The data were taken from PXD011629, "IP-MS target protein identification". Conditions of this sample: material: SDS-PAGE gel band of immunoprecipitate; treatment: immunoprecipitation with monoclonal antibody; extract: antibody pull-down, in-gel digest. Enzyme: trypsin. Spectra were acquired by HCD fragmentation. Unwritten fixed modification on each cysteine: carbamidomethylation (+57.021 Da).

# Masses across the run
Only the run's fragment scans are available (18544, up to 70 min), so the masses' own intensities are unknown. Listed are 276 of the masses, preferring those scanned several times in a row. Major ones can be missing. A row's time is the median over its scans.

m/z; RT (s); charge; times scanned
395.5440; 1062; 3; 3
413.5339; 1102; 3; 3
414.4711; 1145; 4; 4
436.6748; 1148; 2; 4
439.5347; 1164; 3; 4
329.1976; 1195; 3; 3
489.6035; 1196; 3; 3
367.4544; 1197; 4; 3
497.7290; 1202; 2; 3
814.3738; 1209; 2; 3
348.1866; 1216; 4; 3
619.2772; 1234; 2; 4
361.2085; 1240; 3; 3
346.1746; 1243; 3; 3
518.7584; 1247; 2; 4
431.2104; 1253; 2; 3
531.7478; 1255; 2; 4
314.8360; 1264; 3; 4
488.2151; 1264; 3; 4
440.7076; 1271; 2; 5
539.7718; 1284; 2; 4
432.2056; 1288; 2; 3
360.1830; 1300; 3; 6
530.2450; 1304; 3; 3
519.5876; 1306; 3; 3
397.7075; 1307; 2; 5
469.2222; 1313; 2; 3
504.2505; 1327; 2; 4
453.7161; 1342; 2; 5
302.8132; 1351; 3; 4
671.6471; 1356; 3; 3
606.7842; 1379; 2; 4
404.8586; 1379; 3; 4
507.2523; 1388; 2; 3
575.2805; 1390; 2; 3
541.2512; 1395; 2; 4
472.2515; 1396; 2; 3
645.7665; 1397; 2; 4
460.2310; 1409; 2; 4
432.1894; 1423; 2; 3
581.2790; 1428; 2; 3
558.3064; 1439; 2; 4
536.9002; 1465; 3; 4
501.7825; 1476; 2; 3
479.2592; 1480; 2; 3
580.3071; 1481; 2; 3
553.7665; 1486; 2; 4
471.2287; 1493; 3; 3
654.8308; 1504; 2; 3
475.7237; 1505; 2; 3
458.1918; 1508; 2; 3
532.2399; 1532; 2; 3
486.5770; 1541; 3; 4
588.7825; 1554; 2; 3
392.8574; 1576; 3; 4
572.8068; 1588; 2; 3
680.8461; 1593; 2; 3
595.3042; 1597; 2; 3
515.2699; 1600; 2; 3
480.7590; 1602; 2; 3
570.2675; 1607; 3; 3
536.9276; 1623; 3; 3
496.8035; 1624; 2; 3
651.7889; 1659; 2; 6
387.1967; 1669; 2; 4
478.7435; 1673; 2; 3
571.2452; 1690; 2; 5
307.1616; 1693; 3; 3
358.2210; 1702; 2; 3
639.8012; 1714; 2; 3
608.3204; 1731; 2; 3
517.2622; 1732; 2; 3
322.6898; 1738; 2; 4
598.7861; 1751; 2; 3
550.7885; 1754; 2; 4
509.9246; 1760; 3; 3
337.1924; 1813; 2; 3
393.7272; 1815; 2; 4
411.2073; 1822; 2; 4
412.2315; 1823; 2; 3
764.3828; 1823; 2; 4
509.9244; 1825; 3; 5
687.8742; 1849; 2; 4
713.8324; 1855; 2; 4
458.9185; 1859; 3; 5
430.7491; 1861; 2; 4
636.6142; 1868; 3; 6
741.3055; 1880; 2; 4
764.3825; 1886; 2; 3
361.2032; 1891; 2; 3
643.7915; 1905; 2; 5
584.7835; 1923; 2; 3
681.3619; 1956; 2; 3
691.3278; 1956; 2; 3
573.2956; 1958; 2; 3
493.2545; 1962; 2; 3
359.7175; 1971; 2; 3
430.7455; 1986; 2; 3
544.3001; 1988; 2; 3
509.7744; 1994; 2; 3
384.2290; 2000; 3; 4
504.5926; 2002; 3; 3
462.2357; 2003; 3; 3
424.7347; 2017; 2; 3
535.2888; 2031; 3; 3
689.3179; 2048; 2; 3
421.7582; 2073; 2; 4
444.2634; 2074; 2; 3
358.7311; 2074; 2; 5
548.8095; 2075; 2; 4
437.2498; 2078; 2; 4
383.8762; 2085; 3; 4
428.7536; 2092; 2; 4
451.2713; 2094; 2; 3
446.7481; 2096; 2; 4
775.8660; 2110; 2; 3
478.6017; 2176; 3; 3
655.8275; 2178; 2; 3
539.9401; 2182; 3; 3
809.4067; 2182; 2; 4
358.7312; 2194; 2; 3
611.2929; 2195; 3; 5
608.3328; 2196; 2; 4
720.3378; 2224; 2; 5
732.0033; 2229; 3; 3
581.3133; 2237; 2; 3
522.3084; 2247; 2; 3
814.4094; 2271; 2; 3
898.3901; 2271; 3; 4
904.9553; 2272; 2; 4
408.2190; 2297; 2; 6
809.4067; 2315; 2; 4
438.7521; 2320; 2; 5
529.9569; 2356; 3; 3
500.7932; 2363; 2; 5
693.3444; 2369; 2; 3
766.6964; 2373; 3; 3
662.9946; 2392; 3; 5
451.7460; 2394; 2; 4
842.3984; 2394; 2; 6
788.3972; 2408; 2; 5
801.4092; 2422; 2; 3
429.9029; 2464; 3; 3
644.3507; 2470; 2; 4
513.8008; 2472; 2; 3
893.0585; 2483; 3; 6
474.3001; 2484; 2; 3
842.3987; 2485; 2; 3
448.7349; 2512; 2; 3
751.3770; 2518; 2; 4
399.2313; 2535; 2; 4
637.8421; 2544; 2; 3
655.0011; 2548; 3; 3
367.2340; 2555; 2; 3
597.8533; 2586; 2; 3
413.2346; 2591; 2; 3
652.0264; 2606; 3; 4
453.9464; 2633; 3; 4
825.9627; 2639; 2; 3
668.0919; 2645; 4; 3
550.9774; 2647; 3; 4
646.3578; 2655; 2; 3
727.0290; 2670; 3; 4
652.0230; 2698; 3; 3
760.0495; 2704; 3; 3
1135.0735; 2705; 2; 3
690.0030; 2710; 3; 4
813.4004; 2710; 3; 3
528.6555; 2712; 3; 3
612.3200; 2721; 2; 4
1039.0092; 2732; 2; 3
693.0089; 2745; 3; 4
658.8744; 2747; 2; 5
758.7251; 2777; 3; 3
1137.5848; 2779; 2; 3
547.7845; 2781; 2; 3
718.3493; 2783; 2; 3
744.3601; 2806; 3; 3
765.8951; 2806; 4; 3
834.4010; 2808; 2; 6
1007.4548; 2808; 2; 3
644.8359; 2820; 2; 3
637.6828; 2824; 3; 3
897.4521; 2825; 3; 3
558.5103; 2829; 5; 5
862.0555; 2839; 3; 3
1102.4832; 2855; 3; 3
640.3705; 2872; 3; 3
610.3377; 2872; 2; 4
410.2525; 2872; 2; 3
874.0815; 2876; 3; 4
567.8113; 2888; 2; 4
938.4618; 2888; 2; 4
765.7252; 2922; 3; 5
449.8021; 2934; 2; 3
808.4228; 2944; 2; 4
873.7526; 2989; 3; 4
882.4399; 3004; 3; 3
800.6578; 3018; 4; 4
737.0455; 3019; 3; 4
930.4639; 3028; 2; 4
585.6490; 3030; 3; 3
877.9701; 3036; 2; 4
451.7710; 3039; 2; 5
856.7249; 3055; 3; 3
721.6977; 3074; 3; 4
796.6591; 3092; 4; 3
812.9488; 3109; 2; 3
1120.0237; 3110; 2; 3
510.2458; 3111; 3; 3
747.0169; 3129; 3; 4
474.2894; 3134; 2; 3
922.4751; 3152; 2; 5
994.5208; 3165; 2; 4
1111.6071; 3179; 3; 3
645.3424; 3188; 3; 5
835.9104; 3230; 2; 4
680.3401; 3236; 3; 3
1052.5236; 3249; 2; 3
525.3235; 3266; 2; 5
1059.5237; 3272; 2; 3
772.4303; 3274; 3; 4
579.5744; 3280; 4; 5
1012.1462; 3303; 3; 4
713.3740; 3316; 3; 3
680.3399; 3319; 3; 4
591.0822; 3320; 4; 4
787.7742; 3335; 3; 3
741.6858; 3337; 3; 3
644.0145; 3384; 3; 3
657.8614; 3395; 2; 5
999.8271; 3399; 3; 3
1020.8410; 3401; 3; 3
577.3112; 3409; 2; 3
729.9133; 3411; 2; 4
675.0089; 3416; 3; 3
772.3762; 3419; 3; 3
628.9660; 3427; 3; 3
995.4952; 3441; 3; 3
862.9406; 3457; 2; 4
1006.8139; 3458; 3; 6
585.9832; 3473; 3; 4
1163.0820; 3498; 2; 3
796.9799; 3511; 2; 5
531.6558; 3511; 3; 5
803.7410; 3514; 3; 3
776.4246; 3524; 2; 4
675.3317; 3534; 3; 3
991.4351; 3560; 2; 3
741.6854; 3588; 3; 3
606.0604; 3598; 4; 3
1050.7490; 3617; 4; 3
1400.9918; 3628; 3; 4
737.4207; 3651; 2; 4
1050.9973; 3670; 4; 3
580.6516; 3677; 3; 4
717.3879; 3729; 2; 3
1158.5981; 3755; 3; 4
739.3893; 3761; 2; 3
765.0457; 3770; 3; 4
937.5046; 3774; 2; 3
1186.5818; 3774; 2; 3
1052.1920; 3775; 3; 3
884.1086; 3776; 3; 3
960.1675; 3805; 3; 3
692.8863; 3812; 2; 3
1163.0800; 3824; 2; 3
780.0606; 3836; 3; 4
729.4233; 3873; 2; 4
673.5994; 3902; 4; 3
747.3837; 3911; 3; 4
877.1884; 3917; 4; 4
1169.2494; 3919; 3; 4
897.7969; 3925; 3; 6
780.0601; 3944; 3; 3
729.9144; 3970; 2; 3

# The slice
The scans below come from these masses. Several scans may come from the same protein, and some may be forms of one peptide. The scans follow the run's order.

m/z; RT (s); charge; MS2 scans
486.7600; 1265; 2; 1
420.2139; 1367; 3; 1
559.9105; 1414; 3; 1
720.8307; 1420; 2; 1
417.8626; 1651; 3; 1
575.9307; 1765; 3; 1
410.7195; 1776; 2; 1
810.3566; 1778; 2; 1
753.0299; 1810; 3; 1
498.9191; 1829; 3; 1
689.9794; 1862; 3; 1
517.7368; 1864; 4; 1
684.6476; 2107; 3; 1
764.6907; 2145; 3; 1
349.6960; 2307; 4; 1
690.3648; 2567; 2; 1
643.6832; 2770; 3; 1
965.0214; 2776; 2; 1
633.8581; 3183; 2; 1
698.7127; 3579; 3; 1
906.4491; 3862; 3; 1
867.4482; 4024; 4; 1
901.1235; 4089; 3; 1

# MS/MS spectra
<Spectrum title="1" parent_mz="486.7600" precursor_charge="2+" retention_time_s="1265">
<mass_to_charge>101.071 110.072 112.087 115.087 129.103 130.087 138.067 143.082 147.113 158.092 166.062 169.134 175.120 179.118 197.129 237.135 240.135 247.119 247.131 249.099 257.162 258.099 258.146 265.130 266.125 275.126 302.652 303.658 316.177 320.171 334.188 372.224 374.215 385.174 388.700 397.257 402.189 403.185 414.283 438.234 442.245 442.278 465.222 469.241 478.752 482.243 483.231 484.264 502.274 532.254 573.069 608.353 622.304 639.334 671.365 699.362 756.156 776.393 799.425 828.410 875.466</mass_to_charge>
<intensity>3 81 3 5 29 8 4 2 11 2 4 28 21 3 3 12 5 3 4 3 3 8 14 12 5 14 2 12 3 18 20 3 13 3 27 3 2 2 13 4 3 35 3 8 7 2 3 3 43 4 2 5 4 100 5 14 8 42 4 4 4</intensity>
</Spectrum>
What each peak is:
y1: 175.120
y3: 374.215
y4: 502.274
y5: 639.334
y5^2: 320.171
y6: 776.393
y6^2: 388.700
y7: 875.466
y7^2: 438.234
b2: 197.129
b3: 334.188
y1-NH3: 158.092
y4-H2O: 484.264
y5-NH3: 622.304
b2-H2O: 179.118
b3-H2O: 316.177
a2: 169.134
int VH: 237.135
int HH-CO: 247.131
int HQ: 266.125
int HH: 275.126
int HHQ: 403.185
int HQAQ: 465.222
imm Q: 101.071
imm H: 110.072
imm R-NH3: 112.087
Suggested sequence: PVHHQAQR
Assignment confidence: very strong

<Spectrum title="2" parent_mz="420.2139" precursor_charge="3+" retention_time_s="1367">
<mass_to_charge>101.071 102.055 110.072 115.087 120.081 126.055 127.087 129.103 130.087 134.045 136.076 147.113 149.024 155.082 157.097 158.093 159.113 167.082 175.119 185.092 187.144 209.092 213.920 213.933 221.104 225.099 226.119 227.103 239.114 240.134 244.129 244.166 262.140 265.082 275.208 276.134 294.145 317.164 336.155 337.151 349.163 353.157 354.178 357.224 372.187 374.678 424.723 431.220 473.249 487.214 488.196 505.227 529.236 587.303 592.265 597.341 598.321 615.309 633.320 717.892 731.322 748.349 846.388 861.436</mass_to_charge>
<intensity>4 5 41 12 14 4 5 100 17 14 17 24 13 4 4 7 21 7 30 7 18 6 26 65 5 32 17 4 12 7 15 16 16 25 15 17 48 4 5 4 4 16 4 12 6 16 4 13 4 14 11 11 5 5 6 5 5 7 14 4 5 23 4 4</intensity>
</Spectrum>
What each peak is:
y1: 134.045
y2: 262.140
y4: 505.227
y5: 633.320
y5^2: 317.164
y6: 748.349
y6^2: 374.678
y7: 861.436
y7^2: 431.220
y2-H2O: 244.129
y4-H2O: 487.214
y4-NH3: 488.196
y5-H2O: 615.309
y6-NH3: 731.322
imm Q: 101.071
Suggested sequence: NPSVIDKQDKD
Assignment confidence: very strong

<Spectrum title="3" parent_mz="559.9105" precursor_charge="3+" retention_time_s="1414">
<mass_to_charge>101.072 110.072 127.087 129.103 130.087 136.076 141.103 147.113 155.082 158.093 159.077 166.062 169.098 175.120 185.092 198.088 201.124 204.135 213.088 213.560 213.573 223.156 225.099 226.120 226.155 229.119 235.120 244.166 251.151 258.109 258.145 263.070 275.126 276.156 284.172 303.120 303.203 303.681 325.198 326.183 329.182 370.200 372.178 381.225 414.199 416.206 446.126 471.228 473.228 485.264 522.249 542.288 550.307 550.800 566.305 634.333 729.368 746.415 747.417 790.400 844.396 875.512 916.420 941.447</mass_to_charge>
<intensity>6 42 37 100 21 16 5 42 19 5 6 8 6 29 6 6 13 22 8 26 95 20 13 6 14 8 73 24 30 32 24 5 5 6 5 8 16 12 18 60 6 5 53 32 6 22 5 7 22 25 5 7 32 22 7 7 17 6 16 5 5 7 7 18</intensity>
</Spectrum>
What each peak is:
y1: 147.113
y2: 284.172
y3: 381.225
y5: 566.305
y6: 729.368
y7: 844.396
y8: 941.447
y8^2: 471.228
y1-H2O: 129.103
y1-NH3: 130.087
a2: 159.077
imm Q: 101.072
imm H: 110.072
imm Y: 136.076
Suggested sequence: ADM[Oxidation]TASGSPDYGQPHK
Assignment confidence: strong

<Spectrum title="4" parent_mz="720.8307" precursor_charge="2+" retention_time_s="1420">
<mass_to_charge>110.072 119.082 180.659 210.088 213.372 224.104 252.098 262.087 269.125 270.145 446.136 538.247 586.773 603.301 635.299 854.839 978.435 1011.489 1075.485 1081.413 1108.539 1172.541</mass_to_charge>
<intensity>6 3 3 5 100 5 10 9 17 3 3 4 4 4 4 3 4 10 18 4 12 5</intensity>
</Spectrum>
What each peak is:
y8: 978.435
y9: 1075.485
y9^2: 538.247
y10: 1172.541
y10^2: 586.773
y11^2: 635.299
b3: 269.125
y9-CH4SO: 1011.489
y10-CH4SO: 1108.539
y11-CH4SO^2: 603.301
b3-NH3: 252.098
Suggested sequence: NGPPPPNM[Oxidation]TTNER
Assignment confidence: strong

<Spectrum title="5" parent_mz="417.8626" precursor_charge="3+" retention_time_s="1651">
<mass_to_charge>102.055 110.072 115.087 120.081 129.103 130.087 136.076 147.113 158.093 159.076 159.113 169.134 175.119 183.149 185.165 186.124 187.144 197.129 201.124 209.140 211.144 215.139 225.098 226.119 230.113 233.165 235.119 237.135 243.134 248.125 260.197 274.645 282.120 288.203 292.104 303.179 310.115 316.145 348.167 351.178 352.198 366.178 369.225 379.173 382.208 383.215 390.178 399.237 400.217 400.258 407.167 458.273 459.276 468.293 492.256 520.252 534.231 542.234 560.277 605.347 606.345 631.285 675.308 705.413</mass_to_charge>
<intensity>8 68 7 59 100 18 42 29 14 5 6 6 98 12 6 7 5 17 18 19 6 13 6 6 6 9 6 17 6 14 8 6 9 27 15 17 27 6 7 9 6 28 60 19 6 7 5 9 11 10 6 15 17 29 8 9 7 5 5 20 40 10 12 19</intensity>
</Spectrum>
What each peak is:
y3: 390.178
y5: 534.231
y6: 631.285
y6^2: 316.145
b3: 310.115
b4: 407.167
b5: 520.252
b3-H2O: 292.104
a3: 282.120
a4: 379.173
a5: 492.256
imm H: 110.072
imm Y: 136.076
Suggested sequence: GDHPLTPGSHYA
Assignment confidence: very strong

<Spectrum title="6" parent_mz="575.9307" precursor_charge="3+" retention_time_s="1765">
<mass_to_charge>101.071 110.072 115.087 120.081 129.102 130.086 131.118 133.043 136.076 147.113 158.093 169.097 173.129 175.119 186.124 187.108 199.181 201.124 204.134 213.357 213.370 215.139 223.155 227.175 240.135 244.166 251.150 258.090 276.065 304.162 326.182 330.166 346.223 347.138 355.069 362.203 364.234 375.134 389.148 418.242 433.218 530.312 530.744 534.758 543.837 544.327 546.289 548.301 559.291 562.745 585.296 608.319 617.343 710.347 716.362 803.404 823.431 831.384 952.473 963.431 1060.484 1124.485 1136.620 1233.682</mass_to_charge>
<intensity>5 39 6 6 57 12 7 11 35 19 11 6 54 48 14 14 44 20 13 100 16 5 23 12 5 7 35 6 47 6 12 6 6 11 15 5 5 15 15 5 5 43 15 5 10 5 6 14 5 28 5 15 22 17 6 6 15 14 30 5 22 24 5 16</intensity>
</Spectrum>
What each peak is:
y1: 175.119
y2: 304.162
y4: 546.289
b2: 186.124
b7: 585.296
y1-NH3: 158.093
y6-CH4SO: 716.362
y7-CH4SO: 831.384
b2-NH3: 169.097
Suggested sequence: GKDGVGAVM[Oxidation]DSM[Oxidation]ELER
Assignment confidence: strong

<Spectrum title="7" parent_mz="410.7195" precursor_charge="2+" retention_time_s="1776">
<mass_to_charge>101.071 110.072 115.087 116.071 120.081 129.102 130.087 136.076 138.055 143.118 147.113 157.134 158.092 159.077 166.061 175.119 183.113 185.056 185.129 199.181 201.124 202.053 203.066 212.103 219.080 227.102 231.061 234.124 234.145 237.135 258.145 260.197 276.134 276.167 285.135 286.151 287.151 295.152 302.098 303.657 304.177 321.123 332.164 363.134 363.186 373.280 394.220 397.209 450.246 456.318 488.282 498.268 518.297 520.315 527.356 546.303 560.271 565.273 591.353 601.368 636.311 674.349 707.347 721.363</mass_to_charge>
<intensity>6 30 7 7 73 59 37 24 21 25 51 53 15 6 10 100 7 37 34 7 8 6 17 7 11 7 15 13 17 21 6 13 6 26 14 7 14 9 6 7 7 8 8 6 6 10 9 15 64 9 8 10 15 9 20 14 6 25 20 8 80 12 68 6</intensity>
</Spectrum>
What each peak is:
y1: 175.119
y3: 450.246
y4: 565.273
y5: 636.311
y6: 707.347
b2: 185.129
y1-NH3: 158.092
y2-NH3: 286.151
a2: 157.134
int FQ: 276.134
imm Q: 101.071
imm F: 120.081
Suggested sequence: LAADFQR
Assignment confidence: very strong
Looks chimeric with: DDAM[Oxidation]LLK (2+, m/z 411.21): y1 147.113, b2 231.061, y2 260.197, b3 302.098, y3 373.280, y4 520.315, y5 591.353

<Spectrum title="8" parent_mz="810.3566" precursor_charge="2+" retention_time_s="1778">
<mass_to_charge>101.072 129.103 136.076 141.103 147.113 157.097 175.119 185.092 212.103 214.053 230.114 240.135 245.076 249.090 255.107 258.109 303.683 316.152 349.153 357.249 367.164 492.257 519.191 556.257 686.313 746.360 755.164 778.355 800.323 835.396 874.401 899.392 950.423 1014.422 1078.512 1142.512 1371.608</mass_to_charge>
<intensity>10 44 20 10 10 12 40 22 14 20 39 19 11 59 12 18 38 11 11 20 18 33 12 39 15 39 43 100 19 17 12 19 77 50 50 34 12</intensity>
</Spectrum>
What each peak is:
y1: 175.119
y4: 556.257
y6: 800.323
y7: 899.392
y8: 1014.422
y9: 1142.512
y11: 1371.608
y11^2: 686.313
b2: 249.090
y4-CH4SO: 492.257
y7-CH4SO: 835.396
y8-CH4SO: 950.423
y9-CH4SO: 1078.512
b2-CH4SO: 185.092
precursor-CH4SO^2: 778.355
imm Q: 101.072
Suggested sequence: TM[Oxidation]TQKDVEDM[Oxidation]FSR
Assignment confidence: very strong

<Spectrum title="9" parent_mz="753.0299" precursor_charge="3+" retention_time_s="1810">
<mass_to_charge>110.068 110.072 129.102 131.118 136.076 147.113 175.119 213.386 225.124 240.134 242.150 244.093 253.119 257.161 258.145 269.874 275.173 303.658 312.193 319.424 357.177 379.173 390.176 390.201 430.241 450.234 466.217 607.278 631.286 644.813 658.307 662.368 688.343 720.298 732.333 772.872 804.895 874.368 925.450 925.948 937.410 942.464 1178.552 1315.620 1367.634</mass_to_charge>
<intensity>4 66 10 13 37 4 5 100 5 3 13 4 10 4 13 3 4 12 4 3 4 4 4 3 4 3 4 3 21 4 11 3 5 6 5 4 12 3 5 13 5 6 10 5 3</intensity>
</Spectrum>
Relative to scan 5, the neutral mass is about 1005.50 Da heavier. Recurring here: scan 5's y3 and y6. Moved by the same mass: scan 5's b3 to 1315.620 (b11 here).
What each peak is:
y2: 253.119
y3: 390.176
y6: 631.286
y7: 732.333
y9: 942.464
y14^2: 772.872
b2: 242.150
b3: 357.177
b10: 1178.552
b11: 1315.620
b11^2: 658.307
b2-NH3: 225.124
b14-H2O^2: 804.895
b17-H2O^2: 925.450
b17-NH3^2: 925.948
int QD: 244.093
int PLT: 312.193
int PGSH: 379.173
int DHRG: 466.217
imm H: 110.072
imm Y: 136.076
Suggested sequence: LQDQLDHRGDHPLTPGSHYA
Assignment confidence: strong

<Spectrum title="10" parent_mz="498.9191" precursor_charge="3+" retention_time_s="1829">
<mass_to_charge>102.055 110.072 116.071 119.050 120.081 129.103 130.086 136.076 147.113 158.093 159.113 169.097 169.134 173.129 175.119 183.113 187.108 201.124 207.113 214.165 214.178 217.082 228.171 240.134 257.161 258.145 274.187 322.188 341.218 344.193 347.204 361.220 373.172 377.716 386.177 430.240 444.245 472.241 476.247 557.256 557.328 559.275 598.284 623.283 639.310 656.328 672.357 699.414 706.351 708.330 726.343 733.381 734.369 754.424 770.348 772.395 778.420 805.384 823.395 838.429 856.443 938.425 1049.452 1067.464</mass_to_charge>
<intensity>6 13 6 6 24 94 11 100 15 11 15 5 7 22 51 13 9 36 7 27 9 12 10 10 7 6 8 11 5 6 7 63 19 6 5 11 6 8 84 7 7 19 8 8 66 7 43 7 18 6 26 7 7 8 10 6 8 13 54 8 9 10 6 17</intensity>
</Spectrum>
What each peak is:
y1: 175.119
y2: 274.187
y3: 361.220
y4: 476.247
y5: 639.310
y6: 726.343
y7: 823.395
y8: 938.425
y9: 1067.464
y10^2: 598.284
b2: 201.124
b5: 557.328
b6: 672.357
b8: 856.443
y1-NH3: 158.093
y2-NH3: 257.161
y3-NH3: 344.193
y6-H2O: 708.330
y7-H2O: 805.384
y9-H2O: 1049.452
b2-H2O: 183.113
b8-H2O: 838.429
a2: 173.129
int SV-CO: 159.113
int SV-H2O: 169.097
int SV: 187.108
int VK: 228.171
int KE-H2O: 240.134
int KE: 258.145
int KED: 373.172
int SVKE: 444.245
int VKED: 472.241
imm E: 102.055
imm Y: 136.076
Suggested sequence: LSVKEDPSYDSVR
Assignment confidence: very strong

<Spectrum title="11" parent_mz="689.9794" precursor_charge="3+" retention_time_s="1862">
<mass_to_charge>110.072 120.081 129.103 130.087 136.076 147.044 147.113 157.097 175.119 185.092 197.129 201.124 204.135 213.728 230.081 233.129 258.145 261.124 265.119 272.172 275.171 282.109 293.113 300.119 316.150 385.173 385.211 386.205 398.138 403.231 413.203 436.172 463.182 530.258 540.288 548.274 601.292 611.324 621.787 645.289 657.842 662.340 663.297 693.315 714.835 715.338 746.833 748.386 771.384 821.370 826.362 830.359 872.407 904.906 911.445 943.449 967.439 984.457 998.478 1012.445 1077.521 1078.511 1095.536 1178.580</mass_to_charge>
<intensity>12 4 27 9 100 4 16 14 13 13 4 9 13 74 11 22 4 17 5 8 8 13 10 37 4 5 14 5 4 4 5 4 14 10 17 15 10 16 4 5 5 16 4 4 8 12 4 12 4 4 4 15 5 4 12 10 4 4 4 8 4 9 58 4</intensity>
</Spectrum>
What each peak is:
y1: 147.113
y2: 275.171
y3: 403.231
y4: 540.288
y5: 611.324
y6: 748.386
y7: 911.445
y8: 998.478
y9: 1095.536
y9^2: 548.274
y10^2: 621.787
y12^2: 746.833
b2: 261.124
b4: 463.182
b6: 663.297
b7: 826.362
y1-H2O: 129.103
y1-NH3: 130.087
y2-NH3: 258.145
y3-NH3: 386.205
y9-H2O: 1077.521
y9-NH3: 1078.511
y12-CH4SO^2: 714.835
b6-H2O: 645.289
a2: 233.129
int PS-CO: 157.097
int PS: 185.092
int IS: 201.124
int PSD-H2O: 282.109
int PSD: 300.119
int SDI: 316.150
int SYM[Oxidation]: 398.138
int PSDI: 413.203
int PSYHAH: 693.315
imm H: 110.072
imm Y: 136.076
y12-CH4SO^2 13C: 715.338
Suggested sequence: YPSDISYM[Oxidation]PSYHAHQQK
Assignment confidence: very strong

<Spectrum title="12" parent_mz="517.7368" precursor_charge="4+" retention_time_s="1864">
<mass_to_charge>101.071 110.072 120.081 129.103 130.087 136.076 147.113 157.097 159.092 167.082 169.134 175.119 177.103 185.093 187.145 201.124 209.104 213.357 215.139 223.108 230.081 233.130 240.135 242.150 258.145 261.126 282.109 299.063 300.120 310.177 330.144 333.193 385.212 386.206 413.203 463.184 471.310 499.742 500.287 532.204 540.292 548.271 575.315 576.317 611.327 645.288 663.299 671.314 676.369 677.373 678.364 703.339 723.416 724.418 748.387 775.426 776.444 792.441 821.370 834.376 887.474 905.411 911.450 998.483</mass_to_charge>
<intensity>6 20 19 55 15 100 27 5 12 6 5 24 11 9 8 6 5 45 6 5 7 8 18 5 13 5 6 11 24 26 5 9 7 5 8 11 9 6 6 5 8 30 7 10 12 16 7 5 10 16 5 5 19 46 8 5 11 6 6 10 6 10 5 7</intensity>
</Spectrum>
The same neutral mass as scan 11, in a different charge state and at about the same time. Shared peaks include scan 11's b6, y1, y4, y5, y6, y7, y8 and y9^2.
What each peak is:
y1: 147.113
y4: 540.292
y5: 611.327
y6: 748.387
y7: 911.450
y8: 998.483
y8^2: 499.742
y9^2: 548.271
b2: 261.126
b4: 463.184
b6: 663.299
y1-H2O: 129.103
y1-NH3: 130.087
y2-NH3: 258.145
y3-NH3: 386.206
b3-H2O: 330.144
b6-H2O: 645.288
a2: 233.130
int PSD-H2O: 282.109
int PSD: 300.120
int PSDI: 413.203
imm Q: 101.071
imm H: 110.072
imm Y: 136.076
Suggested sequence: YPSDISYM[Oxidation]PSYHAHQQK
Assignment confidence: very strong

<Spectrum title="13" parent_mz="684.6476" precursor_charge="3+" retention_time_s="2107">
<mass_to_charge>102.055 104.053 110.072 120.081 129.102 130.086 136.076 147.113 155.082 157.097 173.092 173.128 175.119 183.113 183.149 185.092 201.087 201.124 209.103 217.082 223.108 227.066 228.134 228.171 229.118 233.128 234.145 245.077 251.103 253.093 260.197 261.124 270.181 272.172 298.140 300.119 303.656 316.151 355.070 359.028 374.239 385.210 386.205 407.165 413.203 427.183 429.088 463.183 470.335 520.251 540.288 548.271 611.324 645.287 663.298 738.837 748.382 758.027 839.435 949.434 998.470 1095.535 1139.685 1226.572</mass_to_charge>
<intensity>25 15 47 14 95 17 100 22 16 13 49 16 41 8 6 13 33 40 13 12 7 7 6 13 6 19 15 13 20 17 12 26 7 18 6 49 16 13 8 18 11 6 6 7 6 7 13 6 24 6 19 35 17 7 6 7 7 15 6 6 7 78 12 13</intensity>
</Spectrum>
Against scan 11, this peptide measures about 16.00 Da lighter. Recurring here: that scan's b6, y1, y4, y5, y6, y8, y9 and y9^2. Moved by the same mass, divided by the ion's charge: scan 11's y12^2 to 738.837.
What each peak is:
y1: 147.113
y4: 540.288
y5: 611.324
y6: 748.382
y8: 998.470
y9: 1095.535
y9^2: 548.271
y10: 1226.572
y12^2: 738.837
b2: 261.124
b4: 463.183
b6: 663.298
y1-H2O: 129.102
y1-NH3: 130.086
y3-NH3: 386.205
b6-H2O: 645.287
a2: 233.128
int SDI-H2O: 298.140
int PSD: 300.119
int SDI: 316.151
int PSDI: 413.203
imm M: 104.053
imm H: 110.072
imm Y: 136.076
Suggested sequence: YPSDISYMPSYHAHQQK
Assignment confidence: very strong

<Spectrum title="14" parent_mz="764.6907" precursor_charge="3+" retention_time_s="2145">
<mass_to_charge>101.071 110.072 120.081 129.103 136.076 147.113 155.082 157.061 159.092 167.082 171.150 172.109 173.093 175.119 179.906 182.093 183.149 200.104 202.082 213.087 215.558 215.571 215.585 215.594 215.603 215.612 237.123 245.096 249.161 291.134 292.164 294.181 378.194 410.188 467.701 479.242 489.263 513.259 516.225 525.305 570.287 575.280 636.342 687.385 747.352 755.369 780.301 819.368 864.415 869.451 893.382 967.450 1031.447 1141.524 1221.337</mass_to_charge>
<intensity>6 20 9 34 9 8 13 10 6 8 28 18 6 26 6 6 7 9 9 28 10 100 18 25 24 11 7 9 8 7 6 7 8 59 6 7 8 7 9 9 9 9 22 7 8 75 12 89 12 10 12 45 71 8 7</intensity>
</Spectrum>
What each peak is:
y1: 175.119
y5: 575.280
y7: 819.368
y7^2: 410.188
y8^2: 467.701
y9: 1031.447
y9^2: 516.225
b2: 200.104
y7-CH4SO: 755.369
y9-CH4SO: 967.450
b2-H2O: 182.093
b5-H2O: 513.259
b7-H2O^2: 378.194
b8-NH3: 869.451
a1: 101.071
a2: 172.109
int SN: 202.082
int PD: 213.087
int PM[Oxidation]: 245.096
int PPHIEL: 687.385
imm H: 110.072
Suggested sequence: QAPPHIELSNSSPDPM[Oxidation]AEAER
Assignment confidence: strong

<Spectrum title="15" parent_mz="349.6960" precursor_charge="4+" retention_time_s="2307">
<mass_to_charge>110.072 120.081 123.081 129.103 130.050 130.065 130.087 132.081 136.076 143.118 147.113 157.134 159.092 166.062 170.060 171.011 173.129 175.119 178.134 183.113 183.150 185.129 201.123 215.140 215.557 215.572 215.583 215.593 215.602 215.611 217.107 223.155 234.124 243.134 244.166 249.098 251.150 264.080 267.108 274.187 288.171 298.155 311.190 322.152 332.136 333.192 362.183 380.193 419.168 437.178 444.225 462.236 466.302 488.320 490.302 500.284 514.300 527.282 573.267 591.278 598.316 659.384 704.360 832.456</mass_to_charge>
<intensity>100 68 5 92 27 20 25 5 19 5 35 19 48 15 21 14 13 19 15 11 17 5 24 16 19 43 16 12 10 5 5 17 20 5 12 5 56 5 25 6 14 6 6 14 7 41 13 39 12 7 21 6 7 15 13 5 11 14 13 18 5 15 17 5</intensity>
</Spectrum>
What each peak is:
y1: 147.113
y2: 333.192
y3: 462.236
y4: 591.278
y5: 704.360
y6: 832.456
b2: 185.129
y1-H2O: 129.103
y1-NH3: 130.087
y3-H2O: 444.225
y4-H2O: 573.267
a2: 157.134
int LHE-H2O: 362.183
int LHE: 380.193
imm H: 110.072
imm W: 159.092
Suggested sequence: ALHELKLEEWK
Assignment confidence: very strong

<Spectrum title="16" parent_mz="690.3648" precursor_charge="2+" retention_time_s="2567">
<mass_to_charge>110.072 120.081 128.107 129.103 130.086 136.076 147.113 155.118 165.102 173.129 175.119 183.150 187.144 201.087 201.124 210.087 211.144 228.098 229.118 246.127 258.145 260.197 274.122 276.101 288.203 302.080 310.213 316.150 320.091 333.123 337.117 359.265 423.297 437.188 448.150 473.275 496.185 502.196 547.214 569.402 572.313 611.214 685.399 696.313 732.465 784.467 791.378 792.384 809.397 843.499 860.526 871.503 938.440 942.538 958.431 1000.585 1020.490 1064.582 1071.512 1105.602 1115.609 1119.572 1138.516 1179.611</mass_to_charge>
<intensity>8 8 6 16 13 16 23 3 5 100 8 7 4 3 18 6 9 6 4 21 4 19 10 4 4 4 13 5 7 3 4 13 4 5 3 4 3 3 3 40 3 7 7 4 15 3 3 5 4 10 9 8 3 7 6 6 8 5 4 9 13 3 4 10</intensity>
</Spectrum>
What each peak is:
y1: 147.113
y2: 260.197
y3: 359.265
y5: 569.402
y6: 732.465
y7: 860.526
y9: 1064.582
y10: 1179.611
b2: 201.124
b3: 316.150
y1-H2O: 129.103
y1-NH3: 130.086
y7-NH3: 843.499
y9-CH4SO: 1000.585
y10-CH4SO: 1115.609
b5-H2O: 502.196
a2: 173.129
int PI-CO: 183.150
int PI: 211.144
int ID: 229.118
int M[Oxidation]Q: 276.101
int PIV: 310.213
int DGM[Oxidation]: 320.091
int GM[Oxidation]Q: 333.123
int PIVI: 423.297
int DGM[Oxidation]Q: 448.150
int YPIV: 473.275
int GM[Oxidation]QY: 496.185
imm Y: 136.076
Suggested sequence: SIDGM[Oxidation]QYPIVIK
Assignment confidence: very strong

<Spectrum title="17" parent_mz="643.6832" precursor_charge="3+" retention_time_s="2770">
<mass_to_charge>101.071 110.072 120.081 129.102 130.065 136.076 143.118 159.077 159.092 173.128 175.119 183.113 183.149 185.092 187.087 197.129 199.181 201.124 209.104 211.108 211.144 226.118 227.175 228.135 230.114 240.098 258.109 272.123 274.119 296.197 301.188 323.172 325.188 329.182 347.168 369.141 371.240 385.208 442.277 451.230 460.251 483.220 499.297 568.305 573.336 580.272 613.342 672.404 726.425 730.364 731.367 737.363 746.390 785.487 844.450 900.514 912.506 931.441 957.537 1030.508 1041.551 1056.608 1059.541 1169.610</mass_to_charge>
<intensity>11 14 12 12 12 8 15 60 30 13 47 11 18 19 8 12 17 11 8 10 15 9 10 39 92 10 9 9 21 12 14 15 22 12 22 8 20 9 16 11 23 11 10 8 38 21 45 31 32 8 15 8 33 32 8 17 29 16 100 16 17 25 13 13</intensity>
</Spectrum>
What each peak is:
y1: 175.119
y3: 371.240
y4: 499.297
y5: 613.342
y6: 726.425
y7: 912.506
y8: 1041.551
y9: 1169.610
y12^2: 746.390
b2: 228.135
b3: 325.188
b2-NH3: 211.108
int PPQ: 323.172
int PPQQ: 451.230
int PQQE: 483.220
int PPQQE: 580.272
imm Q: 101.071
imm W: 159.092
Suggested sequence: INPLPPQQEWINQPVR
Assignment confidence: very strong

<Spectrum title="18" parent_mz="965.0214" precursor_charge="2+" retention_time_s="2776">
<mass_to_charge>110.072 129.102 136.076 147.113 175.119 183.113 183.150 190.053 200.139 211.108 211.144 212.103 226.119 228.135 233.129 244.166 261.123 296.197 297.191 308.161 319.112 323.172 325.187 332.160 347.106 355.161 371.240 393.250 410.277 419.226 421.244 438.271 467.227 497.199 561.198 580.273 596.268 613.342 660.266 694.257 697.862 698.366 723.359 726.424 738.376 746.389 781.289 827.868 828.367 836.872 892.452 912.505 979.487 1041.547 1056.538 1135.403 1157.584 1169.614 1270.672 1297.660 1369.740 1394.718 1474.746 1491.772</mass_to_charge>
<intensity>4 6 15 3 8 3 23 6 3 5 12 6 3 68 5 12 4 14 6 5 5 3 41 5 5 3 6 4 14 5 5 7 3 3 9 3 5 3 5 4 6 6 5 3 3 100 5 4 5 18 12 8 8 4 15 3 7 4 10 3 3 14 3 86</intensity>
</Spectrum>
The same neutral mass as scan 17, at another charge and at about the same time. The peaks in common include scan 17's y1, y3, y5, y6, y7, y8, y9 and y12^2.
What each peak is:
y1: 175.119
y3: 371.240
y5: 613.342
y6: 726.424
y7: 912.505
y8: 1041.547
y9: 1169.614
y10: 1297.660
y11: 1394.718
y11^2: 697.862
y12: 1491.772
y12^2: 746.389
b2: 228.135
b3: 325.187
b4: 438.271
y12-NH3: 1474.746
b2-NH3: 211.108
b3-NH3: 308.161
b4-NH3: 421.244
a2: 200.139
a3: 297.191
a4: 410.277
int PL-CO: 183.150
int PL: 211.144
int NP: 212.103
int PQ: 226.119
int PPQ: 323.172
int PPQQE: 580.273
y11^2 13C: 698.366
Suggested sequence: INPLPPQQEWINQPVR
Assignment confidence: very strong

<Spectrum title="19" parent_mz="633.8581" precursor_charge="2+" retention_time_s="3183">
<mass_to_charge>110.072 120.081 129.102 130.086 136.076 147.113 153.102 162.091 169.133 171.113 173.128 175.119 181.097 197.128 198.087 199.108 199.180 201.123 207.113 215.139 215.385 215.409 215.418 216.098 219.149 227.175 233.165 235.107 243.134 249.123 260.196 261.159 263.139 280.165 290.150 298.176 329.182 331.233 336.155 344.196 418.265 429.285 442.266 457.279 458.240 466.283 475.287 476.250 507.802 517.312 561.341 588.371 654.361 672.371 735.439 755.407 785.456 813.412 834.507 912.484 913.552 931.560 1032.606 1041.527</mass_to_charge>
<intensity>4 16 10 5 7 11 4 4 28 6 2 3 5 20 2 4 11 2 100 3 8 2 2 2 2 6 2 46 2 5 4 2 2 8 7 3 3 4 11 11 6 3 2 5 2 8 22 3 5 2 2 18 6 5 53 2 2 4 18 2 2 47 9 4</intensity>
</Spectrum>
What each peak is:
y1: 147.113
y2: 260.196
y3: 331.233
y4: 418.265
y5: 475.287
y6: 588.371
y7: 735.439
y8: 834.507
y9: 931.560
y9^2: 466.283
y10: 1032.606
b2: 235.107
b3: 336.155
y1-H2O: 129.102
y1-NH3: 130.086
y5-H2O: 457.279
y9-H2O: 913.552
y10-H2O^2: 507.802
a2: 207.113
int PV-CO: 169.133
int LG: 171.113
int TP-H2O: 181.097
int PV: 197.128
int GSA-H2O: 198.087
int TP: 199.108
int GSA: 216.098
int FL-CO: 233.165
int FT: 249.123
int FL: 261.159
int TPV-H2O: 280.165
int TPV: 298.176
int LGSA: 329.182
int PVF: 344.196
imm F: 120.081
Suggested sequence: SFTPVFLGSALK
Assignment confidence: very strong

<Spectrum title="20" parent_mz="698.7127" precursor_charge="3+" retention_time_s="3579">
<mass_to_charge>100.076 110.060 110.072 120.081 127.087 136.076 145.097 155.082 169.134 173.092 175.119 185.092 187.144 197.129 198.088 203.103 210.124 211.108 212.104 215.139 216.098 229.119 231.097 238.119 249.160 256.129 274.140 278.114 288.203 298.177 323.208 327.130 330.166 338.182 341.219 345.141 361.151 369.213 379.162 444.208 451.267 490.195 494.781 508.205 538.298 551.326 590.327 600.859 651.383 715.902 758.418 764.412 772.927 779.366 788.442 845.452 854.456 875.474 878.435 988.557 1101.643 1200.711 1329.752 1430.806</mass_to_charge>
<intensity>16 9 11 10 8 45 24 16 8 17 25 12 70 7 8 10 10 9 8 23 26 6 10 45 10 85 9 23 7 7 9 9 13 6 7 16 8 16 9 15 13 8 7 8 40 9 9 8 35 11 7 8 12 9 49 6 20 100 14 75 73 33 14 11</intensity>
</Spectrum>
What each peak is:
y1: 175.119
y2: 288.203
y3: 451.267
y4: 538.298
y5: 651.383
y6: 788.442
y7: 875.474
y8: 988.557
y8^2: 494.781
y9: 1101.643
y9^2: 551.326
y10: 1200.711
y10^2: 600.859
y11: 1329.752
y12: 1430.806
y12^2: 715.902
y13^2: 772.927
y14^2: 854.456
b2: 173.092
b3: 274.140
y13-NH3^2: 764.412
y14-H2O^2: 845.452
b2-H2O: 155.082
b3-H2O: 256.129
b4-H2O: 369.213
a2: 145.097
int TT-H2O: 185.092
int TL-CO: 187.144
int TL-H2O: 197.129
int NT-H2O: 198.088
int TT: 203.103
int EV-H2O: 211.108
int TL: 215.139
int NT: 216.098
int EV: 229.119
int TE: 231.097
int YN: 278.114
int NTE-H2O: 327.130
int TEV: 330.166
int LSH: 338.182
int NTE: 345.141
int YNT-H2O: 361.151
int YNT: 379.162
int NTEV: 444.208
int YNTE: 508.205
imm H: 110.072
imm Y: 136.076
Suggested sequence: ATTLYNTEVLLSHLSYLR
Assignment confidence: very strong

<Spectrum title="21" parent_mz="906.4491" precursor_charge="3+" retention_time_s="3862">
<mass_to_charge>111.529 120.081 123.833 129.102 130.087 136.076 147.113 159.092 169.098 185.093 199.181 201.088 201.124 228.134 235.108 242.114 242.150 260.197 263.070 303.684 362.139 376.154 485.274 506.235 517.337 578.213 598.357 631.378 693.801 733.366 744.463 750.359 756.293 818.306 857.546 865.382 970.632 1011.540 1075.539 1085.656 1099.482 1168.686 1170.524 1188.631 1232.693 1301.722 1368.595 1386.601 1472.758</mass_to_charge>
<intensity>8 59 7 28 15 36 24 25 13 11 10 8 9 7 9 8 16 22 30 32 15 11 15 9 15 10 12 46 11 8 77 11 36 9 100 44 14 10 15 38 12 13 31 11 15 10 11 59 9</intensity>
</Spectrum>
What each peak is:
y1: 147.113
y2: 260.197
y5: 517.337
y6: 631.378
y7: 744.463
y8: 857.546
y9: 970.632
y10: 1085.656
y11: 1232.693
b4: 506.235
b6: 750.359
b7: 865.382
b9: 1099.482
b10: 1170.524
b12: 1386.601
b12^2: 693.801
y1-H2O: 129.102
y1-NH3: 130.087
b12-H2O: 1368.595
int IN: 228.134
int FS: 235.108
int M[Oxidation]D: 263.070
int DVM[Oxidation]: 362.139
int M[Oxidation]DI: 376.154
imm F: 120.081
imm Y: 136.076
Suggested sequence: EGYRPFDFSATDVM[Oxidation]DIIINSGLIK
Assignment confidence: strong

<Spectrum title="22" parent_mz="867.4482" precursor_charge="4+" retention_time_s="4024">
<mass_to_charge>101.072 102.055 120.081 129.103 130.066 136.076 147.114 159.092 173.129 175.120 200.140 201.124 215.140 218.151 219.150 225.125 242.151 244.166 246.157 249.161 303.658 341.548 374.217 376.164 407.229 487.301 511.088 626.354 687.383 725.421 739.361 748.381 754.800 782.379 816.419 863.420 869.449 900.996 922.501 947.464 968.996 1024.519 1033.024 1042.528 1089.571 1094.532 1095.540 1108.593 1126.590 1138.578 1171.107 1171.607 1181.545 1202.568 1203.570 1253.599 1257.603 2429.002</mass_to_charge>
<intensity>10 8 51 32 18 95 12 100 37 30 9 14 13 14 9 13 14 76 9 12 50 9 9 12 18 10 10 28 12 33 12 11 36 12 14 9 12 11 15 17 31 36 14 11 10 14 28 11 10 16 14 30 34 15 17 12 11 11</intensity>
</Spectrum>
What each peak is:
y1: 147.114
y2: 218.151
y7: 748.381
y8: 863.420
y10: 1138.578
y11: 1253.599
y17^2: 968.996
y18^2: 1033.024
y19^2: 1089.571
y20^2: 1171.107
b6: 626.354
b7: 725.421
b10: 1126.590
y1-H2O: 129.103
y2-H2O: 200.140
y2-NH3: 201.124
y18-NH3^2: 1024.519
b9-H2O: 922.501
b10-H2O: 1108.593
int QL: 242.151
imm Q: 101.072
imm E: 102.055
imm F: 120.081
imm Y: 136.076
imm W: 159.092
y20^2 13C: 1171.607
Suggested sequence: TPSVQLVQSWYIQSLQELLDFKDKSAEDAK
Assignment confidence: strong

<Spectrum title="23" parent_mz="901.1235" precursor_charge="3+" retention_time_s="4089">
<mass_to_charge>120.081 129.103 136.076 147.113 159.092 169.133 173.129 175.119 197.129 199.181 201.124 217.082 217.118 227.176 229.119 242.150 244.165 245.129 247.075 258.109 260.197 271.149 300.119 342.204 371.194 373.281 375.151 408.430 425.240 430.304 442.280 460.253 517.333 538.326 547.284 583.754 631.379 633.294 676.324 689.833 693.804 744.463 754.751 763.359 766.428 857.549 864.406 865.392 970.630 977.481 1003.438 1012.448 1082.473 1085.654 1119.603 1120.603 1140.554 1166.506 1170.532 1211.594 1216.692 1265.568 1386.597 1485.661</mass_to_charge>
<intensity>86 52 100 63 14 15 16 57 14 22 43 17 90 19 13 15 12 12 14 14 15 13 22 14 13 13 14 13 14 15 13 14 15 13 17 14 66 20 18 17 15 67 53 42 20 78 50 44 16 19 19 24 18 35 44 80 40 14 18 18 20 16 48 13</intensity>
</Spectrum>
Against scan 21, the neutral mass is about 15.98 Da lighter. Shared peaks include that scan's y1, y2, y5, y6, y7, y8, y9 and y10. Moved by the same mass: scan 21's y11 to 1216.692.
What each peak is:
y1: 147.113
y2: 260.197
y3: 373.281
y4: 430.304
y5: 517.333
y6: 631.379
y7: 744.463
y8: 857.549
y9: 970.630
y10: 1085.654
y11: 1216.692
y14^2: 766.428
b7: 865.392
b8: 1012.448
b10: 1170.532
b12: 1386.597
b12^2: 693.804
b13: 1485.661
y1-H2O: 129.103
b9-NH3: 1082.473
int II-CO: 199.181
int DI-CO: 201.124
int TD: 217.082
int II: 227.176
int DI: 229.119
int PF: 245.129
int MD: 247.075
int DII: 342.204
int SATD: 375.151
imm F: 120.081
imm Y: 136.076
Suggested sequence: EGYRPFDFSATDVMDIIINSGLIK
Assignment confidence: very strong

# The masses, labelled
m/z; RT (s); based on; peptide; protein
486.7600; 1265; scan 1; PVHHQAQR; ELAVL1
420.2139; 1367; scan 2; NPSVIDKQDKD; TIMMDC1
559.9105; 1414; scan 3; ADM[Oxidation]TASGSPDYGQPHK; FLI1
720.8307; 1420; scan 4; NGPPPPNM[Oxidation]TTNER; FLI1
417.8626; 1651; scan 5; GDHPLTPGSHYA; ORAI1
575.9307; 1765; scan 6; GKDGVGAVM[Oxidation]DSM[Oxidation]ELER; GFM1
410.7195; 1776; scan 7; LAADFQR; UFL1
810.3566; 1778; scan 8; TM[Oxidation]TQKDVEDM[Oxidation]FSR; ELAVL1
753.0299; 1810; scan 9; LQDQLDHRGDHPLTPGSHYA; ORAI1
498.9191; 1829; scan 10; LSVKEDPSYDSVR; FLI1
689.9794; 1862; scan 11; YPSDISYM[Oxidation]PSYHAHQQK; FLI1
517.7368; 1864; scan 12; YPSDISYM[Oxidation]PSYHAHQQK; FLI1
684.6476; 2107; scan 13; YPSDISYMPSYHAHQQK; FLI1
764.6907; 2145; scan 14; QAPPHIELSNSSPDPM[Oxidation]AEAER; PALM2AKAP2
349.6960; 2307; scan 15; ALHELKLEEWK; TIMMDC1
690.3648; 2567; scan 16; SIDGM[Oxidation]QYPIVIK; L2HGDH
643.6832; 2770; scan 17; INPLPPQQEWINQPVR; FLI1
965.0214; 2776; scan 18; INPLPPQQEWINQPVR; FLI1
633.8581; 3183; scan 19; SFTPVFLGSALK; GFM1
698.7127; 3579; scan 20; ATTLYNTEVLLSHLSYLR; FLI1
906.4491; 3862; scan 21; EGYRPFDFSATDVM[Oxidation]DIIINSGLIK; L2HGDH
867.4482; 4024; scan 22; TPSVQLVQSWYIQSLQELLDFKDKSAEDAK; PDK1
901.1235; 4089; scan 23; EGYRPFDFSATDVMDIIINSGLIK; L2HGDH

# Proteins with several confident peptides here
- Scans 1 and 8: 2 peptides of ELAV-like protein 1 (ELAVL1, Q15717, Homo sapiens). These scans cover residues 116-128 and 210-217 of its 326 residues.
- Scans 2 and 15: 2 peptides of Complex I assembly factor TIMMDC1, mitochondrial (TIMMDC1, Q9NPL8, Homo sapiens). These scans cover residues 227-237 and 275-285 of its 285 residues.
- Scans 3, 4, 10, 11, 12, 13, 17, 18 and 20: 6 peptides of Friend leukemia integration 1 transcription factor (FLI1, Q01543, Homo sapiens). These scans cover residues 32-63, 110-122, 178-195, 214-226 and 381-397 of its 452 residues.
- Scans 5 and 9: 2 peptides of Calcium release-activated calcium channel protein 1 (ORAI1, Q96D31, Homo sapiens). These scans cover residues 282-301 of its 301 residues.
- Scans 6 and 19: 2 peptides of Elongation factor G, mitochondrial (GFM1, Q96RP9, Homo sapiens). These scans cover residues 81-96 and 291-302 of its 751 residues.
- Scans 16, 21 and 23: 2 peptides of L-2-hydroxyglutarate dehydrogenase, mitochondrial (L2HGDH, Q9H9P8, Homo sapiens). These scans cover residues 232-243 and 336-359 of its 463 residues.